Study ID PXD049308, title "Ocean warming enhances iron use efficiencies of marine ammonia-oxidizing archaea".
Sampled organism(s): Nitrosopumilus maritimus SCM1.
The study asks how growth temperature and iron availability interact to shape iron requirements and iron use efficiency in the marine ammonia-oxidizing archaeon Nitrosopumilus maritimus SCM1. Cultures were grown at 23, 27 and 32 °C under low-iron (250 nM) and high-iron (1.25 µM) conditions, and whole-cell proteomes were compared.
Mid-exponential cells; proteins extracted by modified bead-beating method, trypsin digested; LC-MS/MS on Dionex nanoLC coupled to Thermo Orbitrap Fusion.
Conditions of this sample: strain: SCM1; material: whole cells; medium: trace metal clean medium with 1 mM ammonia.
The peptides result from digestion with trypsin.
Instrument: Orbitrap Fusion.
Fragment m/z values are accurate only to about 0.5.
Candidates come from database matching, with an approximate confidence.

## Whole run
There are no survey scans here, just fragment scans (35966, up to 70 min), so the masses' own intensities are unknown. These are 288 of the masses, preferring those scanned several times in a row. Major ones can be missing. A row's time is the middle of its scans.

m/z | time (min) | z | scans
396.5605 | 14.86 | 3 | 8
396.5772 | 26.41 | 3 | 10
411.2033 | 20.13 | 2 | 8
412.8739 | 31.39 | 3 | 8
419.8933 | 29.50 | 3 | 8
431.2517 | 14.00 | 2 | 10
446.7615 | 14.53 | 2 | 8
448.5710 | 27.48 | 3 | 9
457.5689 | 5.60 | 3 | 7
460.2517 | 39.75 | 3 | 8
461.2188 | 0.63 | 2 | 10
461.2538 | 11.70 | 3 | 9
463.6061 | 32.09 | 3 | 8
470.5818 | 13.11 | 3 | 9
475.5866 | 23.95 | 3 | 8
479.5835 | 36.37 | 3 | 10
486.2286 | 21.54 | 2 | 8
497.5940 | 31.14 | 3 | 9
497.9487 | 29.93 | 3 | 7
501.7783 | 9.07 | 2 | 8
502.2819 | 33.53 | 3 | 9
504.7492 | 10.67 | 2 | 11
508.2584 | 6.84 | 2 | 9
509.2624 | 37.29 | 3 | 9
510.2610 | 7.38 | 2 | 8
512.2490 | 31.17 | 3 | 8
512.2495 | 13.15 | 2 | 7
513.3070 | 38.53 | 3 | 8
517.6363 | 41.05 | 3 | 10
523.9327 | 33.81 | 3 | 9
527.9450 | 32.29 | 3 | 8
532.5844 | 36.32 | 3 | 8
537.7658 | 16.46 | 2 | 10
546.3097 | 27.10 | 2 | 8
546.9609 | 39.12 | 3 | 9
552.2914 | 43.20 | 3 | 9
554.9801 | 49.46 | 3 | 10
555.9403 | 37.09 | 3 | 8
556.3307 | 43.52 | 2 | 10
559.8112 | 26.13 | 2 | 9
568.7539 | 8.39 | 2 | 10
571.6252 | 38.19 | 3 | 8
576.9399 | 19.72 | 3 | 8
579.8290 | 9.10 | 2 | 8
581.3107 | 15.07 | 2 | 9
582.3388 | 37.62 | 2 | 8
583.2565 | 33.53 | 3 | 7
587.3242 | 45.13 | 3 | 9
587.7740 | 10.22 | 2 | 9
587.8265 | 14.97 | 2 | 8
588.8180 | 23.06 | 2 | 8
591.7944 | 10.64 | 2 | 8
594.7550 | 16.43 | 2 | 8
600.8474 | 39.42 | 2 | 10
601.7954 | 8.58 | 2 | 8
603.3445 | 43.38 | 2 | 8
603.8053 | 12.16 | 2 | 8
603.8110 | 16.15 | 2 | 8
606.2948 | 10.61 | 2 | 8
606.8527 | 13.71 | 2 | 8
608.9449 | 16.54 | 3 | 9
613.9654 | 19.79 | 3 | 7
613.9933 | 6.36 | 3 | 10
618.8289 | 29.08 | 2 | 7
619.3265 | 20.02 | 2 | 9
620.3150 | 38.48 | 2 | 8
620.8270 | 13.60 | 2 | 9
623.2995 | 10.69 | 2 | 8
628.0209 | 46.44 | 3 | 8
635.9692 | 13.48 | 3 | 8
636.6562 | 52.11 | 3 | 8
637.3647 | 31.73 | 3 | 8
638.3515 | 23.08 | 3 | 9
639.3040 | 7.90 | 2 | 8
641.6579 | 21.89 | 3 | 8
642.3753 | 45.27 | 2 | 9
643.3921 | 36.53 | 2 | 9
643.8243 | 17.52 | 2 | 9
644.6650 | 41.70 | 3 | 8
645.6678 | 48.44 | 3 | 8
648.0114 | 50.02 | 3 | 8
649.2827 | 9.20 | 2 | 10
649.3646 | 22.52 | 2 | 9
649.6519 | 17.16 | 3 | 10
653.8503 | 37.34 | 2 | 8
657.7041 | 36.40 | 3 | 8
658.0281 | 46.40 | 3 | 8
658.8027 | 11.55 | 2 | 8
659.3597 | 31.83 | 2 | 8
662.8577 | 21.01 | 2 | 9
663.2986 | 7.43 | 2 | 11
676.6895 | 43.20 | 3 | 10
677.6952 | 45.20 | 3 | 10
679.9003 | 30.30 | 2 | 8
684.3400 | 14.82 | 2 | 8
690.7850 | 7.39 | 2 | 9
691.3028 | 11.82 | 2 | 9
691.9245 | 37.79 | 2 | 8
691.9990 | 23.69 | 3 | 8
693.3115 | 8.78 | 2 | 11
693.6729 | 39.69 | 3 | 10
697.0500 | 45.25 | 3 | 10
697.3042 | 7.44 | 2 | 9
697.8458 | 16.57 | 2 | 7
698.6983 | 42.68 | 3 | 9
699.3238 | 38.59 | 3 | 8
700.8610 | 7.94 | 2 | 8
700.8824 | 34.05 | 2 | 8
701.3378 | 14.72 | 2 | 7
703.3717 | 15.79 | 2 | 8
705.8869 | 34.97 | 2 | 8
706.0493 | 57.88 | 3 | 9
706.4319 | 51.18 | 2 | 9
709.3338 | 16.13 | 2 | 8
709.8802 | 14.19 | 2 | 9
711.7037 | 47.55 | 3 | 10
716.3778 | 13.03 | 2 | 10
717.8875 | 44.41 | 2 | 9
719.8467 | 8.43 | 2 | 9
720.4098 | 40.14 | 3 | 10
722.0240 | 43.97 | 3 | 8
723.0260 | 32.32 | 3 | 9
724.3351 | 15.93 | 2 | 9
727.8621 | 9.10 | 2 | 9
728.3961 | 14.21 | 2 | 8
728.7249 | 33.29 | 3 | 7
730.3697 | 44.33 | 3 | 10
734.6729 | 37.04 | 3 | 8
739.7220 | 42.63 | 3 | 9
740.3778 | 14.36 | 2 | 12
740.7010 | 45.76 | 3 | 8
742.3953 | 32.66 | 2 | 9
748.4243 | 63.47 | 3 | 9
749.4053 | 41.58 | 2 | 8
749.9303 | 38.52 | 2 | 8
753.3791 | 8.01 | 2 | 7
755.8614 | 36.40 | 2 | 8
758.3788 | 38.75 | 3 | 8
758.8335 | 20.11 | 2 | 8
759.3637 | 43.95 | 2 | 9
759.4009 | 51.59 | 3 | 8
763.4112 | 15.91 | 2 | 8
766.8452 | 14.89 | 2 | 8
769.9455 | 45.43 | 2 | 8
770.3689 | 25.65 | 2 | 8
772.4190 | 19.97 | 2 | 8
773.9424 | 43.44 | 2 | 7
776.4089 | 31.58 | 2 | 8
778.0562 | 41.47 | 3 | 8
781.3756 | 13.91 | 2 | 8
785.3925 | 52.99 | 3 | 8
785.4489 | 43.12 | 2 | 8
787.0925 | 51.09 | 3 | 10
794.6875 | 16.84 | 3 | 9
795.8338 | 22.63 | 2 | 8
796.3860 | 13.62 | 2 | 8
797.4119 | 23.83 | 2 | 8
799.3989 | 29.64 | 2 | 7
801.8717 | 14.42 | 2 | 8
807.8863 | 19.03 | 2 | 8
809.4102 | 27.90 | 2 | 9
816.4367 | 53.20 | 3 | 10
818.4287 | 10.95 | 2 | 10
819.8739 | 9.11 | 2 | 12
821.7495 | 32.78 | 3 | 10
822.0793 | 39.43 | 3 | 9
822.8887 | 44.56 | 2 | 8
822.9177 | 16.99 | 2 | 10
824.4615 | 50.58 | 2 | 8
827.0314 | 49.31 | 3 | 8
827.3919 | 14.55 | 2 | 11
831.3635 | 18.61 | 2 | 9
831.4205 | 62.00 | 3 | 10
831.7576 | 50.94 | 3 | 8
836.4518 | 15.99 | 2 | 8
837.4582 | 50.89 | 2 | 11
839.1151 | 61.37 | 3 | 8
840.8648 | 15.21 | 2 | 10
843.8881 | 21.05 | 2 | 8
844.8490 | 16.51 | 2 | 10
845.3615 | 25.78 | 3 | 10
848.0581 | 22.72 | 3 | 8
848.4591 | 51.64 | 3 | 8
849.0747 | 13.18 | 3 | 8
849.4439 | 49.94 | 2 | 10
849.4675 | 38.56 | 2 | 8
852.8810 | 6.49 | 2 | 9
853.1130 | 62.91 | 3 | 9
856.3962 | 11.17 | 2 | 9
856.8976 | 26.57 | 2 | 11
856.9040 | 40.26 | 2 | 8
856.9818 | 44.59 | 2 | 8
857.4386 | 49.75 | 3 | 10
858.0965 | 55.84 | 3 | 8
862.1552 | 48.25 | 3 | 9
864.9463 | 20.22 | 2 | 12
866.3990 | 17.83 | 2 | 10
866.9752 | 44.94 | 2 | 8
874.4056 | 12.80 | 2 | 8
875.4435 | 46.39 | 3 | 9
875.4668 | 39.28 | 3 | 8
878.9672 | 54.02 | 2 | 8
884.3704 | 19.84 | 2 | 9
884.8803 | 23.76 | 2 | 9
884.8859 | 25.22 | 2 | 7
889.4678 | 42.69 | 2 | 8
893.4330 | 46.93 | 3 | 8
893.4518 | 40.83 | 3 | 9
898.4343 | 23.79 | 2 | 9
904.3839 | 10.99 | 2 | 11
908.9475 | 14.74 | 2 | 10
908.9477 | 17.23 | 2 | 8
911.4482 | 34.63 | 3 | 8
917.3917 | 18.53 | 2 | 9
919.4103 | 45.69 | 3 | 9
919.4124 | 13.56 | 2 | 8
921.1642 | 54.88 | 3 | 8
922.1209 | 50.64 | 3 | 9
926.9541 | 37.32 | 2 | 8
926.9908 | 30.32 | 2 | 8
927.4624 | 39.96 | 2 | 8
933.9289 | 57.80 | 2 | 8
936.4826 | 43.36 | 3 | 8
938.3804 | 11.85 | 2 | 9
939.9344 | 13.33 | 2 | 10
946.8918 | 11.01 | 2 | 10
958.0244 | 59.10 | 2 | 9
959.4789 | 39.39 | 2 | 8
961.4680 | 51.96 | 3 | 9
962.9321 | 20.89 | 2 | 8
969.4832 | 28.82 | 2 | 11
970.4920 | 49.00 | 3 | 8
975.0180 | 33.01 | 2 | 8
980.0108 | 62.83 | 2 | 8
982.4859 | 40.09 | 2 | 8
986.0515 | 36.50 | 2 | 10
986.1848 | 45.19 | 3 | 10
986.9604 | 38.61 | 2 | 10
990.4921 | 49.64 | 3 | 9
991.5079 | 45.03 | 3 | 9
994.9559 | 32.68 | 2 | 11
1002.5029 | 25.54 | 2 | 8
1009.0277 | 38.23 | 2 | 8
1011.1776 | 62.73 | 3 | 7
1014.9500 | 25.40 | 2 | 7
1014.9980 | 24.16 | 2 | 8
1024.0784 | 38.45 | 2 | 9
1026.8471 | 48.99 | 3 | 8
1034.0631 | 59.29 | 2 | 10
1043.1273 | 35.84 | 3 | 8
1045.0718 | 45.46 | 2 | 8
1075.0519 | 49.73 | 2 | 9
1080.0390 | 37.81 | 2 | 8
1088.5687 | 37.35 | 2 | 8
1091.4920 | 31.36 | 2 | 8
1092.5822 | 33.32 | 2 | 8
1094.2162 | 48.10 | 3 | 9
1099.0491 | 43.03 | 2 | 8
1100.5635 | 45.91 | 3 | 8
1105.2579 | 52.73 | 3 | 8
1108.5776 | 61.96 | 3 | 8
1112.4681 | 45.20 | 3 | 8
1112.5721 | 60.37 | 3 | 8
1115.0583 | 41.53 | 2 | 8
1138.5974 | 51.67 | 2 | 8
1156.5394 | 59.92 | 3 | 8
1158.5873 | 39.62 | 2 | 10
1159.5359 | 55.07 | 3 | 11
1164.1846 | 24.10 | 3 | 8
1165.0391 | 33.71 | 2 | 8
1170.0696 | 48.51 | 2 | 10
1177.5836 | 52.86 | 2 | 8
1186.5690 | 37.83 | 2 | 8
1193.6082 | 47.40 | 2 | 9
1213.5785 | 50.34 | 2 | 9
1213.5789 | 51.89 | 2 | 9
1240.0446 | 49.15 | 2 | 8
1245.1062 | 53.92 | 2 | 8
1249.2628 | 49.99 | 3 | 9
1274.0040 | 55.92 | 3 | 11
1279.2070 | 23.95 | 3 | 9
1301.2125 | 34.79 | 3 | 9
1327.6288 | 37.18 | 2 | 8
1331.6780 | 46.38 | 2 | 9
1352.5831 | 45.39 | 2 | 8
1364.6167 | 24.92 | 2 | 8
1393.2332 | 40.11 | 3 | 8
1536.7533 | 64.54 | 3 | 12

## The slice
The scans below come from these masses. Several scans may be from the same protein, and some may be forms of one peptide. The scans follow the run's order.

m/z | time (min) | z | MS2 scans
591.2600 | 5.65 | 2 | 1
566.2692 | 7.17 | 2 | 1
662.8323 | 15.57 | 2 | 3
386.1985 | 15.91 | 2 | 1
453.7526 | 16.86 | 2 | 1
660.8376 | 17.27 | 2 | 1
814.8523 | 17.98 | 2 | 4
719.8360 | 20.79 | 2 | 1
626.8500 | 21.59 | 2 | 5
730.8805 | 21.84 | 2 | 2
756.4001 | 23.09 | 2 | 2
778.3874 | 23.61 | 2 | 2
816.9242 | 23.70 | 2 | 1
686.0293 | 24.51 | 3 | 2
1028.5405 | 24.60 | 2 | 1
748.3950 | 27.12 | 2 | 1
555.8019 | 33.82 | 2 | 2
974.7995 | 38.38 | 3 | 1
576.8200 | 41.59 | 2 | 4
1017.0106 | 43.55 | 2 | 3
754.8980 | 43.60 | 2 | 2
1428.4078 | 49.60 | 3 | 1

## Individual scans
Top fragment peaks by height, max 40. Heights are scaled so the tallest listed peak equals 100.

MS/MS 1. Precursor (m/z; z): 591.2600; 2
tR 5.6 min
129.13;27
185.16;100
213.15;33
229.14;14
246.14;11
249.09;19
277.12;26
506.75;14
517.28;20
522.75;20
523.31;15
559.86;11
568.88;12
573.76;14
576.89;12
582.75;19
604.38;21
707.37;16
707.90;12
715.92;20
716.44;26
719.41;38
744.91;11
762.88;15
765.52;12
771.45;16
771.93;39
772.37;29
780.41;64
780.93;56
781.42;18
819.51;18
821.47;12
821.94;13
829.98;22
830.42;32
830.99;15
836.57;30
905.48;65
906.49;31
Annotated peaks: 246.14 = y2; 517.28 = y5; 604.38 = y6; 719.41 = y7; 905.48 = y9; 277.12 = b2; 229.14 = y2-NH3; 249.09 = a2; 906.49 = y9+i
Call: M[Oxidation]EGEDSASIAR (99%)
From: DUF1512 domain-containing protein (Nmar_0599, A9A366)

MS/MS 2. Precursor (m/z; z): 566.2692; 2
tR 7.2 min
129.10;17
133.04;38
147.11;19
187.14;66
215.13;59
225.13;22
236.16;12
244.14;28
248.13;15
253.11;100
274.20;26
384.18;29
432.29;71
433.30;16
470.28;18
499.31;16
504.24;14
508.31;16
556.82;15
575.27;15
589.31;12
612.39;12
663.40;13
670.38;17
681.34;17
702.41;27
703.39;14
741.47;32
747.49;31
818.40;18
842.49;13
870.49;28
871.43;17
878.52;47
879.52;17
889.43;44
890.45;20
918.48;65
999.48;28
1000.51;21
Annotated peaks: 274.20 = y2; 504.24 = y4; 575.27 = y5; 818.40 = y7; 889.43 = y8; 225.13 = b2-H2O; 215.13 = a2; 890.45 = y8+i
Call: EIADQADDVR (98%)
From: DUF1512 domain-containing protein (Nmar_0599, A9A366)

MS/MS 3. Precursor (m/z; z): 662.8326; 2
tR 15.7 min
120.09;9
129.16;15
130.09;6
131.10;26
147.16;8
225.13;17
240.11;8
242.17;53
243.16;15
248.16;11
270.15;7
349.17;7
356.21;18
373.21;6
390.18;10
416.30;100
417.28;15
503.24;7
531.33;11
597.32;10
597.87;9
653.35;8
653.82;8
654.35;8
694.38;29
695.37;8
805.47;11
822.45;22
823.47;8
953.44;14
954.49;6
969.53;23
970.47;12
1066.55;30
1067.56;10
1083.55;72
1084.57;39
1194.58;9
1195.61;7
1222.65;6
Annotated peaks: 147.16 = y1; 248.16 = y2; 416.30 = y4; 531.33 = y5; 694.38 = y6; 822.45 = y7; 969.53 = y8; 1083.55 = y9; 242.17 = b2; 356.21 = b3; 503.24 = b4; 129.16 = y1-H2O; 805.47 = y7-NH3; 1066.55 = y9-NH3; 1194.58 = y10-NH3; 597.32 = y10-H2O^2; 225.13 = b2-NH3; 653.82 = p-H2O^2; 120.09 = imm. F; 417.28 = y4+i; 695.37 = y6+i; 823.47 = y7+i; 970.47 = y8+i; 1067.56 = y9-NH3+i; 1084.57 = y9+i; 1195.61 = y10-NH3+i
Call: IQNFQYDPATK (99%)
From: PEFG-CTERM sorting domain-containing protein (Nmar_1684, A9A2Q3)

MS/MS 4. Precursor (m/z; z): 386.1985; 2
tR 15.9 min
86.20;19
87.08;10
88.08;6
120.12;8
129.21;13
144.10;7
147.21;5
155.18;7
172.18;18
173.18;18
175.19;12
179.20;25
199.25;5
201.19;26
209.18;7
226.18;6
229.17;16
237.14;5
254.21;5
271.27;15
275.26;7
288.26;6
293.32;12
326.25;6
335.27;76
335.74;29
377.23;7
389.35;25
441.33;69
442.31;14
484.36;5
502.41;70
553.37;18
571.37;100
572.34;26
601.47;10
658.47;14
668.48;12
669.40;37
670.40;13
Annotated peaks: 484.36 = y4; 175.19 = b2; 288.26 = b3; 129.21 = y1-H2O; 377.23 = p-H2O^2; 86.20 = imm. L/I
Call: SSLSYSK (85%) or anything else (15%)
From: Polyamine aminopropyltransferase (speE, A9A4Q3)

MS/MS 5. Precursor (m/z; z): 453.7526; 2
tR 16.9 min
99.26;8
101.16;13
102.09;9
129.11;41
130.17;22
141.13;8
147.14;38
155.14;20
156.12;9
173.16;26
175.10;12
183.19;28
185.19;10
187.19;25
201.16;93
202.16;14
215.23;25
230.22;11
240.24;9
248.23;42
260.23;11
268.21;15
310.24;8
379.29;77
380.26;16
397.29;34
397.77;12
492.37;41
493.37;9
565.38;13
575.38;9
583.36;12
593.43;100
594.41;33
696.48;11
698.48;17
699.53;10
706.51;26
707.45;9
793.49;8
Annotated peaks: 147.14 = y1; 248.23 = y2; 379.29 = y3; 492.37 = y4; 593.43 = y5; 706.51 = y6; 201.16 = b2; 129.11 = y1-H2O; 230.22 = y2-H2O; 575.38 = y5-H2O; 183.19 = b2-H2O; 397.29 = b4-H2O; 173.16 = a2; 380.26 = y3+i; 493.37 = y4+i; 594.41 = y5+i; 707.45 = y6+i
Call: EAITLMTK (99%)
From: DUF1512 domain-containing protein (Nmar_0599, A9A366)

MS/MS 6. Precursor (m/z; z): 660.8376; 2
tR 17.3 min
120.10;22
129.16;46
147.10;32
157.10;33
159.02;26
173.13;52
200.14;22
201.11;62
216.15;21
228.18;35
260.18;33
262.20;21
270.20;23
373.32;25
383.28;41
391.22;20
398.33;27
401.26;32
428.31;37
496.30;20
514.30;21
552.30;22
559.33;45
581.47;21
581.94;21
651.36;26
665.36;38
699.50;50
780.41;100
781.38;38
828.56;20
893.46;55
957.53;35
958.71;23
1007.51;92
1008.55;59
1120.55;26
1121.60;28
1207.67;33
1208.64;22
Annotated peaks: 147.10 = y1; 665.36 = y6; 780.41 = y7; 893.46 = y8; 1007.51 = y9; 1120.55 = y10; 1207.67 = y11; 201.11 = b2; 428.31 = b4; 129.16 = y1-H2O; 173.13 = a2; 781.38 = y7+i; 1008.55 = y9+i; 1208.64 = y11+i
Call: ISINIDSTNSEK (99%)
From: Solute binding protein-like protein (Nmar_0618, A9A385)

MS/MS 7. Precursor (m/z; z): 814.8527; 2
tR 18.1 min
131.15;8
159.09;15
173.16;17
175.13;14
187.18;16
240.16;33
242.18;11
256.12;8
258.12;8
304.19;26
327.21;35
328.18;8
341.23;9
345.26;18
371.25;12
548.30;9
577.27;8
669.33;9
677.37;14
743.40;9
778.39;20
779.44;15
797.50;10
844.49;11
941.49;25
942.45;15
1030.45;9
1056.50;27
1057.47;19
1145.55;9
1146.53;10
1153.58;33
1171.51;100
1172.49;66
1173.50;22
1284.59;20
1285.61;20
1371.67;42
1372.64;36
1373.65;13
Annotated peaks: 175.13 = y1; 304.19 = y2; 548.30 = y4; 677.37 = y5; 778.39 = y6; 941.49 = y7; 1056.50 = y8; 1171.51 = y9; 1284.59 = y10; 1371.67 = y11; 159.09 = b2; 258.12 = b3; 345.26 = b4; 577.27 = y9-H2O^2; 240.16 = b3-H2O; 327.21 = b4-H2O; 131.15 = a2; 942.45 = y7+i; 1057.47 = y8+i; 1172.49 = y9+i; 1285.61 = y10+i; 1372.64 = y11+i
Call: ASVSIDDYTEEDER (99%)
From: PEFG-CTERM sorting domain-containing protein (Nmar_1684, A9A2Q3)

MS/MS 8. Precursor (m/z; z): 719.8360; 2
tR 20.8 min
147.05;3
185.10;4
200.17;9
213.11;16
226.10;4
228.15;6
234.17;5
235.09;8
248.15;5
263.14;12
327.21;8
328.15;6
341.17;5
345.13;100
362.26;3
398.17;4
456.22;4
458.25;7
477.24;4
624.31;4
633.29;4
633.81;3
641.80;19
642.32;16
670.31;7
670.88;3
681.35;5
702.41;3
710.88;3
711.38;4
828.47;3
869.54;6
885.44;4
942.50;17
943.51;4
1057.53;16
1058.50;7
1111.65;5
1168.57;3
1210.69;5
Annotated peaks: 147.05 = y1; 234.17 = y2; 362.26 = y3; 477.24 = y4; 624.31 = y5; 681.35 = y6; 828.47 = y7; 885.44 = y8; 942.50 = y9; 1057.53 = y10; 641.80 = y12^2; 670.31 = y13^2; 345.13 = y3-NH3; 1168.57 = y11-NH3; 226.10 = a3; 710.88 = p-H2O^2; 943.51 = y9+i; 1058.50 = y10+i
Call: VGPQDGGFGFDQSK (99%)
From: Uncharacterized protein (Nmar_0574, A9A257)

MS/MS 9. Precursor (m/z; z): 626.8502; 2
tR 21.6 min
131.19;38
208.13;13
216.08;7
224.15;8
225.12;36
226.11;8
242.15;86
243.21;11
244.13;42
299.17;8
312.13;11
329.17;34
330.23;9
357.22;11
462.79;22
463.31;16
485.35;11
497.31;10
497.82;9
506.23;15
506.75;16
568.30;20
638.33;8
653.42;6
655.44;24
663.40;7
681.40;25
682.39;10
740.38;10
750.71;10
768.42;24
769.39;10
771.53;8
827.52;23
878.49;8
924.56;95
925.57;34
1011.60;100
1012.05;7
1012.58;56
Annotated peaks: 244.13 = y2; 357.22 = y3; 485.35 = y4; 655.44 = y6; 827.52 = y8; 924.56 = y9; 462.79 = y9^2; 1011.60 = y10; 506.23 = y10^2; 242.15 = b2; 329.17 = b3; 768.42 = b8; 497.31 = y10-H2O^2; 224.15 = b2-H2O; 225.12 = b2-NH3; 312.13 = b3-NH3; 878.49 = b9-H2O; 740.38 = a8; 769.39 = b8+i; 925.57 = y9+i
Call: LQSPGDGLQIPK (99%)
From: Uncharacterized protein (Nmar_1568, A9A5Y6)

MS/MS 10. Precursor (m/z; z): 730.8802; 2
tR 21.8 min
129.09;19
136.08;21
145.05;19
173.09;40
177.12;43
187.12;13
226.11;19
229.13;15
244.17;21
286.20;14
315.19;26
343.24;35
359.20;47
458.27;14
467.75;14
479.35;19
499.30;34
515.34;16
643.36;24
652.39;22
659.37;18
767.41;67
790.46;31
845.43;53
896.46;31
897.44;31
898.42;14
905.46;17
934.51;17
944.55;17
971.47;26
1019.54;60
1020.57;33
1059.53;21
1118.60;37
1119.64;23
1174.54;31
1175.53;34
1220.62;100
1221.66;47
Annotated peaks: 359.20 = y3; 458.27 = y4; 515.34 = y5; 643.36 = y7; 790.46 = y8; 905.46 = y9; 1019.54 = y10; 1118.60 = y11; 187.12 = b2; 244.17 = b3; 343.24 = b4; 226.11 = b3-H2O; 315.19 = a4; 1020.57 = y10+i; 1119.64 = y11+i
Call: VSGVVNDFGAGVPSR (99%)
From: Solute binding protein-like protein (Nmar_0618, A9A385)

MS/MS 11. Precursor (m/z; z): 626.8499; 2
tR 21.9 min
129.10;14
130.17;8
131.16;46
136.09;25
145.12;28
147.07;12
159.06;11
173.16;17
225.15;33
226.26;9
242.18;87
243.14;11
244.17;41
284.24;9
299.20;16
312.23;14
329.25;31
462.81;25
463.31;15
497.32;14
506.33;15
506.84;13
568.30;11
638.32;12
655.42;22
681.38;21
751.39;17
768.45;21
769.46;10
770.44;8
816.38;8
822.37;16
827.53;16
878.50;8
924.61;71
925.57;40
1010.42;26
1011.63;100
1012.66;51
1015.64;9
The same precursor as scan 9 and at about the same time. Recurring here: that scan's b3, b8, y2, y8, y9, y9^2, y10 and y10^2.
Annotated peaks: 147.07 = y1; 244.17 = y2; 827.53 = y8; 924.61 = y9; 462.81 = y9^2; 1011.63 = y10; 506.33 = y10^2; 242.18 = b2; 329.25 = b3; 768.45 = b8; 129.10 = y1-H2O; 497.32 = y10-H2O^2; 225.15 = b2-NH3; 312.23 = b3-NH3; 638.32 = b7-NH3; 751.39 = b8-NH3; 878.50 = b9-H2O; 655.42 = y6 or b7; 769.46 = b8+i; 925.57 = y9+i; 1012.66 = y10+i
Call: LQSPGDGLQIPK (99%)
From: Uncharacterized protein (Nmar_1568, A9A5Y6)

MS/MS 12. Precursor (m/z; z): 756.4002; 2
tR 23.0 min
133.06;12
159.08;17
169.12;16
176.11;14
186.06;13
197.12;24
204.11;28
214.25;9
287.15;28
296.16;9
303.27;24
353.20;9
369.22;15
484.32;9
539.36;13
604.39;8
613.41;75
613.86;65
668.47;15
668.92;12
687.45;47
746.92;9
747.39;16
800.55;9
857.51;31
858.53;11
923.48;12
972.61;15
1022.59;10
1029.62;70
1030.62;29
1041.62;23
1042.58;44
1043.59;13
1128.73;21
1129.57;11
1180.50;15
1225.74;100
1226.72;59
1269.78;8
Annotated peaks: 204.11 = y2; 303.27 = y3; 687.45 = y7; 800.55 = y8; 857.51 = y9; 972.61 = y10; 1029.62 = y11; 1128.73 = y12; 1225.74 = y13; 159.08 = b2; 287.15 = b3; 604.39 = y13-H2O^2; 668.47 = y14-H2O^2; 613.41 = y13^2 or y6-NH3; 747.39 = p-H2O^2; 858.53 = y9+i; 1030.62 = y11+i; 1129.57 = y12+i; 1226.72 = y13+i
Call: TGQPVGDGIGPMVVGK (99%)
From: DUF1512 domain-containing protein (Nmar_0599, A9A366)

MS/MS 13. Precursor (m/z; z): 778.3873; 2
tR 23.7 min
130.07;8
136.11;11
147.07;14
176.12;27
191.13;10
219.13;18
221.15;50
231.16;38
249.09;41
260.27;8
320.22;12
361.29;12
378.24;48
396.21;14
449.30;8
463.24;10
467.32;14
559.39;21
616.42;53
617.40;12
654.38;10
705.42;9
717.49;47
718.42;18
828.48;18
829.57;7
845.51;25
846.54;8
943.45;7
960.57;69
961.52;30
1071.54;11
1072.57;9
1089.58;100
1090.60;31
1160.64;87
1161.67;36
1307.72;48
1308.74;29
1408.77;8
Annotated peaks: 147.07 = y1; 260.27 = y2; 361.29 = y3; 559.39 = y5; 616.42 = y6; 717.49 = y7; 845.51 = y8; 960.57 = y9; 1089.58 = y10; 1160.64 = y11; 1307.72 = y12; 654.38 = y12^2; 1408.77 = y13; 249.09 = b2; 396.21 = b3; 467.32 = b4; 130.07 = y1-NH3; 828.48 = y8-NH3; 943.45 = y9-NH3; 1071.54 = y10-H2O; 231.16 = b2-H2O; 378.24 = b3-H2O; 449.30 = b4-H2O; 221.15 = a2; 617.40 = y6+i; 718.42 = y7+i; 829.57 = y8-NH3+i; 846.54 = y8+i; 961.52 = y9+i; 1090.60 = y10+i; 1161.67 = y11+i; 1308.74 = y12+i
Call: FTFAEDQTGPTTIK (99%)
From: PEFG-CTERM sorting domain-containing protein (Nmar_1684, A9A2Q3)

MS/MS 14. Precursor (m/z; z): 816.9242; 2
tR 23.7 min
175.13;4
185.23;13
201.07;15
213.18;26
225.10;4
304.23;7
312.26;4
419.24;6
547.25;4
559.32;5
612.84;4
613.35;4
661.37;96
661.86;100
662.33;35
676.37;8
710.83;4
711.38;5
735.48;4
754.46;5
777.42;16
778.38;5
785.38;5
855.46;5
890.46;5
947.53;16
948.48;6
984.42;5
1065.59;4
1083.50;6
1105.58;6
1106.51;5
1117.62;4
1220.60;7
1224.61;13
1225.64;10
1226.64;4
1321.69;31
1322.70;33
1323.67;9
Annotated peaks: 175.13 = y1; 785.38 = y6; 1224.61 = y10; 612.84 = y10^2; 1321.69 = y11; 661.37 = y11^2; 710.83 = y12^2; 213.18 = b2; 312.26 = b3; 735.48 = b7; 185.23 = a2; 1225.64 = y10+i
Call: VIVPPTQIC[Carbamidomethyl]SEAYR (99%)
From: Transcriptional regulator, TrmB (Nmar_1091, A9A4K9)

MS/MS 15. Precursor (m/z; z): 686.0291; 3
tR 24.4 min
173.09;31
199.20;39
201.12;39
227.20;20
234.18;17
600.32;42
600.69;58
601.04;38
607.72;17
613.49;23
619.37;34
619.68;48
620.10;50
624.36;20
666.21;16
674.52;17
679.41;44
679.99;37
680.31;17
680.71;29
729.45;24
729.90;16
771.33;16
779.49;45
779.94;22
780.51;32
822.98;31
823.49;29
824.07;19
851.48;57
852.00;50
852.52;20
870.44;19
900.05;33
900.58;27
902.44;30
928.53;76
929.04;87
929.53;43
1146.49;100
Annotated peaks: 234.18 = y2; 679.41 = y13^2; 779.49 = y15^2; 822.98 = y16^2; 851.48 = y17^2; 900.05 = y18^2; 600.69 = y18^3; 928.53 = y19^2; 619.68 = y19^3; 201.12 = b2; 600.32 = b7; 173.09 = a2
Call: AEGPGSTVGRPSDALQSIVSK (90%)
From: DUF1512 domain-containing protein (Nmar_0599, A9A366)

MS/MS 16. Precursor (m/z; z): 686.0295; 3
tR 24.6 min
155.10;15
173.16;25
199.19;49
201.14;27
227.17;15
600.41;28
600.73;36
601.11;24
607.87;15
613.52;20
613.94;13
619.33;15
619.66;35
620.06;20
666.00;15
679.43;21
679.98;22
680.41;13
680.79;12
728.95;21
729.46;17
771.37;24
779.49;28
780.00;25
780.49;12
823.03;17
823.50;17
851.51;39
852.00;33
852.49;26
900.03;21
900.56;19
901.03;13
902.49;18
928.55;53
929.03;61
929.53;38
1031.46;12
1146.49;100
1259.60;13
The same precursor as scan 15 and at about the same time. Recurring here: scan 15's y13^2, y15^2, y16^2, y17^2, y18^2, y18^3, y19^2 and y19^3.
Annotated peaks: 679.43 = y13^2; 728.95 = y14^2; 779.49 = y15^2; 823.03 = y16^2; 851.51 = y17^2; 900.03 = y18^2; 600.73 = y18^3; 928.55 = y19^2; 619.66 = y19^3; 201.14 = b2; 600.41 = b7; 173.16 = a2
Call: AEGPGSTVGRPSDALQSIVSK (90%)
From: DUF1512 domain-containing protein (Nmar_0599, A9A366)

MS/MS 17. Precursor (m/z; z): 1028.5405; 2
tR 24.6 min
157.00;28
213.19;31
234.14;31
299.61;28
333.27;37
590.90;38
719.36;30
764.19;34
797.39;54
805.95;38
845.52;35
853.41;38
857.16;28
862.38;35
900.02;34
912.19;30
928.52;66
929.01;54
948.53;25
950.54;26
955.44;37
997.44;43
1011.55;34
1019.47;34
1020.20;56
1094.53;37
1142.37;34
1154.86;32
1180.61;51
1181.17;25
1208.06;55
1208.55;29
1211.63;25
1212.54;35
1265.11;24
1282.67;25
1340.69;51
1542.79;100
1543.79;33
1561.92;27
Same neutral mass as scan 15, at another charge and at about the same time. The peaks in common include that scan's y2, y18^2 and y19^2.
Annotated peaks: 234.14 = y2; 333.27 = y3; 845.52 = y8; 900.02 = y18^2; 928.52 = y19^2; 1211.63 = b13; 1282.67 = b14; 805.95 = b17^2; 955.44 = b20^2; 912.19 = b19^2 or b10; 1019.47 = p-H2O^2
Call: AEGPGSTVGRPSDALQSIVSK (90%)
From: DUF1512 domain-containing protein (Nmar_0599, A9A366)

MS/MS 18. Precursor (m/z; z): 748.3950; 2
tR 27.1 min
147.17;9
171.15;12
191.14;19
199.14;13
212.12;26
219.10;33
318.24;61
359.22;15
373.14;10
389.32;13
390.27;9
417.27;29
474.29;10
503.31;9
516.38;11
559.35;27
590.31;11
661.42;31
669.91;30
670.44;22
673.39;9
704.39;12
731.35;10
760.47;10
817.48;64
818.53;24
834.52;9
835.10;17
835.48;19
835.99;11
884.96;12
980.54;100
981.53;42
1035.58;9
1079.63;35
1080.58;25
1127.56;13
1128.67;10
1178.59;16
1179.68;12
Annotated peaks: 147.17 = y1; 559.35 = y5; 673.39 = y6; 760.47 = y7; 817.48 = y8; 980.54 = y9; 1079.63 = y10; 1178.59 = y11; 219.10 = b2; 318.24 = b3; 417.27 = b4; 516.38 = b5; 661.42 = b6-H2O; 191.14 = a2; 389.32 = a4; 818.53 = y8+i; 981.53 = y9+i; 1080.58 = y10+i; 1179.68 = y11+i
Call: AFVVVYGSNPSDLK (99%)
From: Solute binding protein-like protein (Nmar_0618, A9A385)

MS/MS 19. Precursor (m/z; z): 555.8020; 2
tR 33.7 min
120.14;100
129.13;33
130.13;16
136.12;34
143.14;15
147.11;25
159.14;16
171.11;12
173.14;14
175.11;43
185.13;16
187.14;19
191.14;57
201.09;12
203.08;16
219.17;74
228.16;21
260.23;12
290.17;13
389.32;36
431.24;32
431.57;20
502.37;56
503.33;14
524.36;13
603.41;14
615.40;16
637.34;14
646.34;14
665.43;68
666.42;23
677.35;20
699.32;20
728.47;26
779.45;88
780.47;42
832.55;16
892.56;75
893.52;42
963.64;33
Annotated peaks: 175.11 = y1; 290.17 = y2; 389.32 = y3; 502.37 = y4; 665.43 = y5; 779.45 = y6; 892.56 = y7; 963.64 = y8; 219.17 = b2; 201.09 = b2-H2O; 191.14 = a2; 136.12 = imm. Y; 503.33 = y4+i; 666.42 = y5+i; 780.47 = y6+i; 893.52 = y7+i
Call: FALNYLVDR (99%)
From: Solute binding protein-like protein (Nmar_0618, A9A385)

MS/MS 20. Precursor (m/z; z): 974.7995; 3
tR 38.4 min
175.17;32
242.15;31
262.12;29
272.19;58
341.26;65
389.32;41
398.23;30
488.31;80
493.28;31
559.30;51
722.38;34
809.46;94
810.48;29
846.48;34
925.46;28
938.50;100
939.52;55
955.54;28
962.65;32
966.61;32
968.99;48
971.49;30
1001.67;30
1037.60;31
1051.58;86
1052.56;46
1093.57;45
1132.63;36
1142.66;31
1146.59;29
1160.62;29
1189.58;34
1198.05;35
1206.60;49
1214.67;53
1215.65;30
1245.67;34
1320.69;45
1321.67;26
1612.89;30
Annotated peaks: 175.17 = y1; 262.12 = y2; 488.31 = y4; 559.30 = y5; 722.38 = y6; 809.46 = y7; 938.50 = y8; 1051.58 = y9; 1214.67 = y10; 1093.57 = b9; 1206.60 = b10; 1189.58 = b10-NH3; 272.19 = a2; 968.99 = p-H2O^3; 810.48 = y7+i; 939.52 = y8+i; 1052.56 = y9+i; 1215.65 = y10+i
Call: WIEENNHAVISNGPFYLESYAPESR (90%)
From: Solute binding protein-like protein (Nmar_0618, A9A385)

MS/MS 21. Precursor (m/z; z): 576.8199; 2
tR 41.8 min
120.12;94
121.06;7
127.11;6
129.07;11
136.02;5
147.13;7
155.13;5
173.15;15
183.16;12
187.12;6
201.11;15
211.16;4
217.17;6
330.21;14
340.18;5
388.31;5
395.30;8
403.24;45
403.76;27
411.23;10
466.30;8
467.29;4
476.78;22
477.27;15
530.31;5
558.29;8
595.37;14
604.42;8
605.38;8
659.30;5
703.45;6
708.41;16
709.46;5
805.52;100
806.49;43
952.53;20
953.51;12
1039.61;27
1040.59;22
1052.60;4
Annotated peaks: 147.13 = y1; 395.30 = y3; 466.30 = y4; 595.37 = y5; 708.41 = y6; 805.52 = y7; 403.24 = y7^2; 952.53 = y8; 476.78 = y8^2; 1039.61 = y9; 201.11 = b2; 558.29 = b5; 129.07 = y1-H2O; 183.16 = b2-H2O; 330.21 = b3-H2O; 173.15 = a2; 530.31 = a5; 659.30 = a6; 120.12 = imm. F; 709.46 = y6+i; 806.49 = y7+i; 953.51 = y8+i; 1040.59 = y9+i
Call: ISFPLEAFTK (99%)
From: PEFG-CTERM sorting domain-containing protein (Nmar_1684, A9A2Q3)

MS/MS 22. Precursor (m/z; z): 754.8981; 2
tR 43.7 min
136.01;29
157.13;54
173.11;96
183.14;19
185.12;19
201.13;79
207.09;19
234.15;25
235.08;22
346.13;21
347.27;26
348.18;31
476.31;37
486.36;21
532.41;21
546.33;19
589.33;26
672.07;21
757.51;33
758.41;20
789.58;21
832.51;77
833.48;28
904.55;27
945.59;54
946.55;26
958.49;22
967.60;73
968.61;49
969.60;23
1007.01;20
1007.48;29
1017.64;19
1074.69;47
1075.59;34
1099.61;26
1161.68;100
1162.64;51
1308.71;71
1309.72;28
Annotated peaks: 234.15 = y2; 347.27 = y3; 476.31 = y4; 589.33 = y5; 832.51 = y7; 945.59 = y8; 1074.69 = y9; 1161.68 = y10; 1308.71 = y11; 201.13 = b2; 348.18 = b3; 183.14 = b2-H2O; 546.33 = b5-H2O; 173.11 = a2; 833.48 = y7+i; 946.55 = y8+i; 1075.59 = y9+i; 1309.72 = y11+i
Call: SLFSEINEIELSK (99%)
From: DUF1512 domain-containing protein (Nmar_0599, A9A366)

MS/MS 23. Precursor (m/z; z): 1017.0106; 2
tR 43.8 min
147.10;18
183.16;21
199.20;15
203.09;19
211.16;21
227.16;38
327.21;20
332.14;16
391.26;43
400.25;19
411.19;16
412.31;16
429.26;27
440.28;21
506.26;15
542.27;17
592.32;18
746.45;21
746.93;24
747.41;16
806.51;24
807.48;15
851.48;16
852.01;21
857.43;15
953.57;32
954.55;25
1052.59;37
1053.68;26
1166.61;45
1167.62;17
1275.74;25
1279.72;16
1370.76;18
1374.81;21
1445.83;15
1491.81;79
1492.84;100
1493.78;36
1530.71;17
Annotated peaks: 147.10 = y1; 592.32 = y5; 806.51 = y7; 953.57 = y8; 1052.59 = y9; 1279.72 = y11; 1491.81 = y13; 746.45 = y13^2; 203.09 = b2; 332.14 = b3; 429.26 = b4; 542.27 = b5; 411.19 = b4-H2O; 851.48 = b8-NH3 or y15^2; 807.48 = y7+i; 954.55 = y8+i; 1053.68 = y9+i
Call: SDEPLPDNIVFTLTTNEK (99%)
From: PEFG-CTERM sorting domain-containing protein (Nmar_1684, A9A2Q3)

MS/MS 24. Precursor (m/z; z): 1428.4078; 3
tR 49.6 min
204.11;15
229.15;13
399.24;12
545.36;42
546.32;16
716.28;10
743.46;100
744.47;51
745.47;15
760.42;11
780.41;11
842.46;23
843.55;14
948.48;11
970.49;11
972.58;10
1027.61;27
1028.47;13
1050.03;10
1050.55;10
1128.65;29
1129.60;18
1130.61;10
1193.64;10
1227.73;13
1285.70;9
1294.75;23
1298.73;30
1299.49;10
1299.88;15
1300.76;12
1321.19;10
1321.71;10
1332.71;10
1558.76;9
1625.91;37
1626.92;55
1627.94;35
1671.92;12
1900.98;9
Annotated peaks: 204.11 = y2; 545.36 = y5; 743.46 = y7; 842.46 = y8; 970.49 = y9; 1027.61 = y10; 1128.65 = y11; 1227.73 = y12; 1298.73 = y13; 1625.91 = y16; 760.42 = b7; 948.48 = b9; 1558.76 = b16; 1671.92 = b17; 1050.03 = y21^2 or b22-NH3^2; 546.32 = y5+i; 744.47 = y7+i; 843.55 = y8+i; 1028.47 = y10+i; 1129.60 = y11+i
Call: KPGVC[Carbamidomethyl]FATSGPGATNILTGIATAQADSAPMVAVTGQVPTPMIGK (90%)

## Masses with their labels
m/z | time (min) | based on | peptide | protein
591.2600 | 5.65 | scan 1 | M[Oxidation]EGEDSASIAR | DUF1512 domain-containing protein (A9A366)
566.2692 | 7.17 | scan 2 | EIADQADDVR | DUF1512 domain-containing protein (A9A366)
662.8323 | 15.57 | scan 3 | IQNFQYDPATK | PEFG-CTERM sorting domain-containing protein (A9A2Q3)
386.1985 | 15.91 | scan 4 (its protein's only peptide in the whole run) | SSLSYSK | speE (rests on one peptide)
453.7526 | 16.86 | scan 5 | EAITLMTK | DUF1512 domain-containing protein (A9A366)
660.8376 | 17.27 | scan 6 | ISINIDSTNSEK | Solute binding protein-like protein (A9A385)
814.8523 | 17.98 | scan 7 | ASVSIDDYTEEDER | PEFG-CTERM sorting domain-containing protein (A9A2Q3)
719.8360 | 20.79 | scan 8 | VGPQDGGFGFDQSK | Uncharacterized protein (A9A257)
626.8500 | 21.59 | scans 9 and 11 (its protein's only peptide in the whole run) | LQSPGDGLQIPK | Uncharacterized protein (A9A5Y6) (rests on one peptide)
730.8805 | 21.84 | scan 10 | VSGVVNDFGAGVPSR | Solute binding protein-like protein (A9A385)
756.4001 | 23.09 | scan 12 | TGQPVGDGIGPMVVGK | DUF1512 domain-containing protein (A9A366)
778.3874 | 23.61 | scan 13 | FTFAEDQTGPTTIK | PEFG-CTERM sorting domain-containing protein (A9A2Q3)
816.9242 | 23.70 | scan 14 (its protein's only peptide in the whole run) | VIVPPTQIC[Carbamidomethyl]SEAYR | Transcriptional regulator, TrmB (A9A4K9) (rests on one peptide)
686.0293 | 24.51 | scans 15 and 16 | AEGPGSTVGRPSDALQSIVSK | DUF1512 domain-containing protein (A9A366)
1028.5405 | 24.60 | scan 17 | AEGPGSTVGRPSDALQSIVSK | DUF1512 domain-containing protein (A9A366)
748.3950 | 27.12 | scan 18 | AFVVVYGSNPSDLK | Solute binding protein-like protein (A9A385)
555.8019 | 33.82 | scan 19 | FALNYLVDR | Solute binding protein-like protein (A9A385)
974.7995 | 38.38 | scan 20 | WIEENNHAVISNGPFYLESYAPESR | Solute binding protein-like protein (A9A385)
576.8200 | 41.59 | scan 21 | ISFPLEAFTK | PEFG-CTERM sorting domain-containing protein (A9A2Q3)
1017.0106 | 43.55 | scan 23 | SDEPLPDNIVFTLTTNEK | PEFG-CTERM sorting domain-containing protein (A9A2Q3)
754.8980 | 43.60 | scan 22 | SLFSEINEIELSK | DUF1512 domain-containing protein (A9A366)
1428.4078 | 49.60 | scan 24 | KPGVC[Carbamidomethyl]FATSGPGATNILTGIATAQADSAPMVAVTGQVPTPMIGK | -

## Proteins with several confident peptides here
- Scans 1, 2, 5, 12, 15, 16, 17 and 22: 6 peptides of DUF1512 domain-containing protein (Nmar_0599, A9A366). These scans cover residues 125-137, 197-212, 243-263, 278-288 and 326-343 of its 373 residues.
- Scans 3, 7, 13, 21 and 23: 5 peptides of PEFG-CTERM sorting domain-containing protein (Nmar_1684, A9A2Q3). These scans cover residues 203-213, 264-277, 298-325 and 393-406 of its 457 residues.
- Scans 6, 10, 18, 19 and 20: 5 peptides of Solute binding protein-like protein (Nmar_0618, A9A385). These scans cover residues 105-113, 226-239, 338-352, 627-651 and 732-743 of its 820 residues.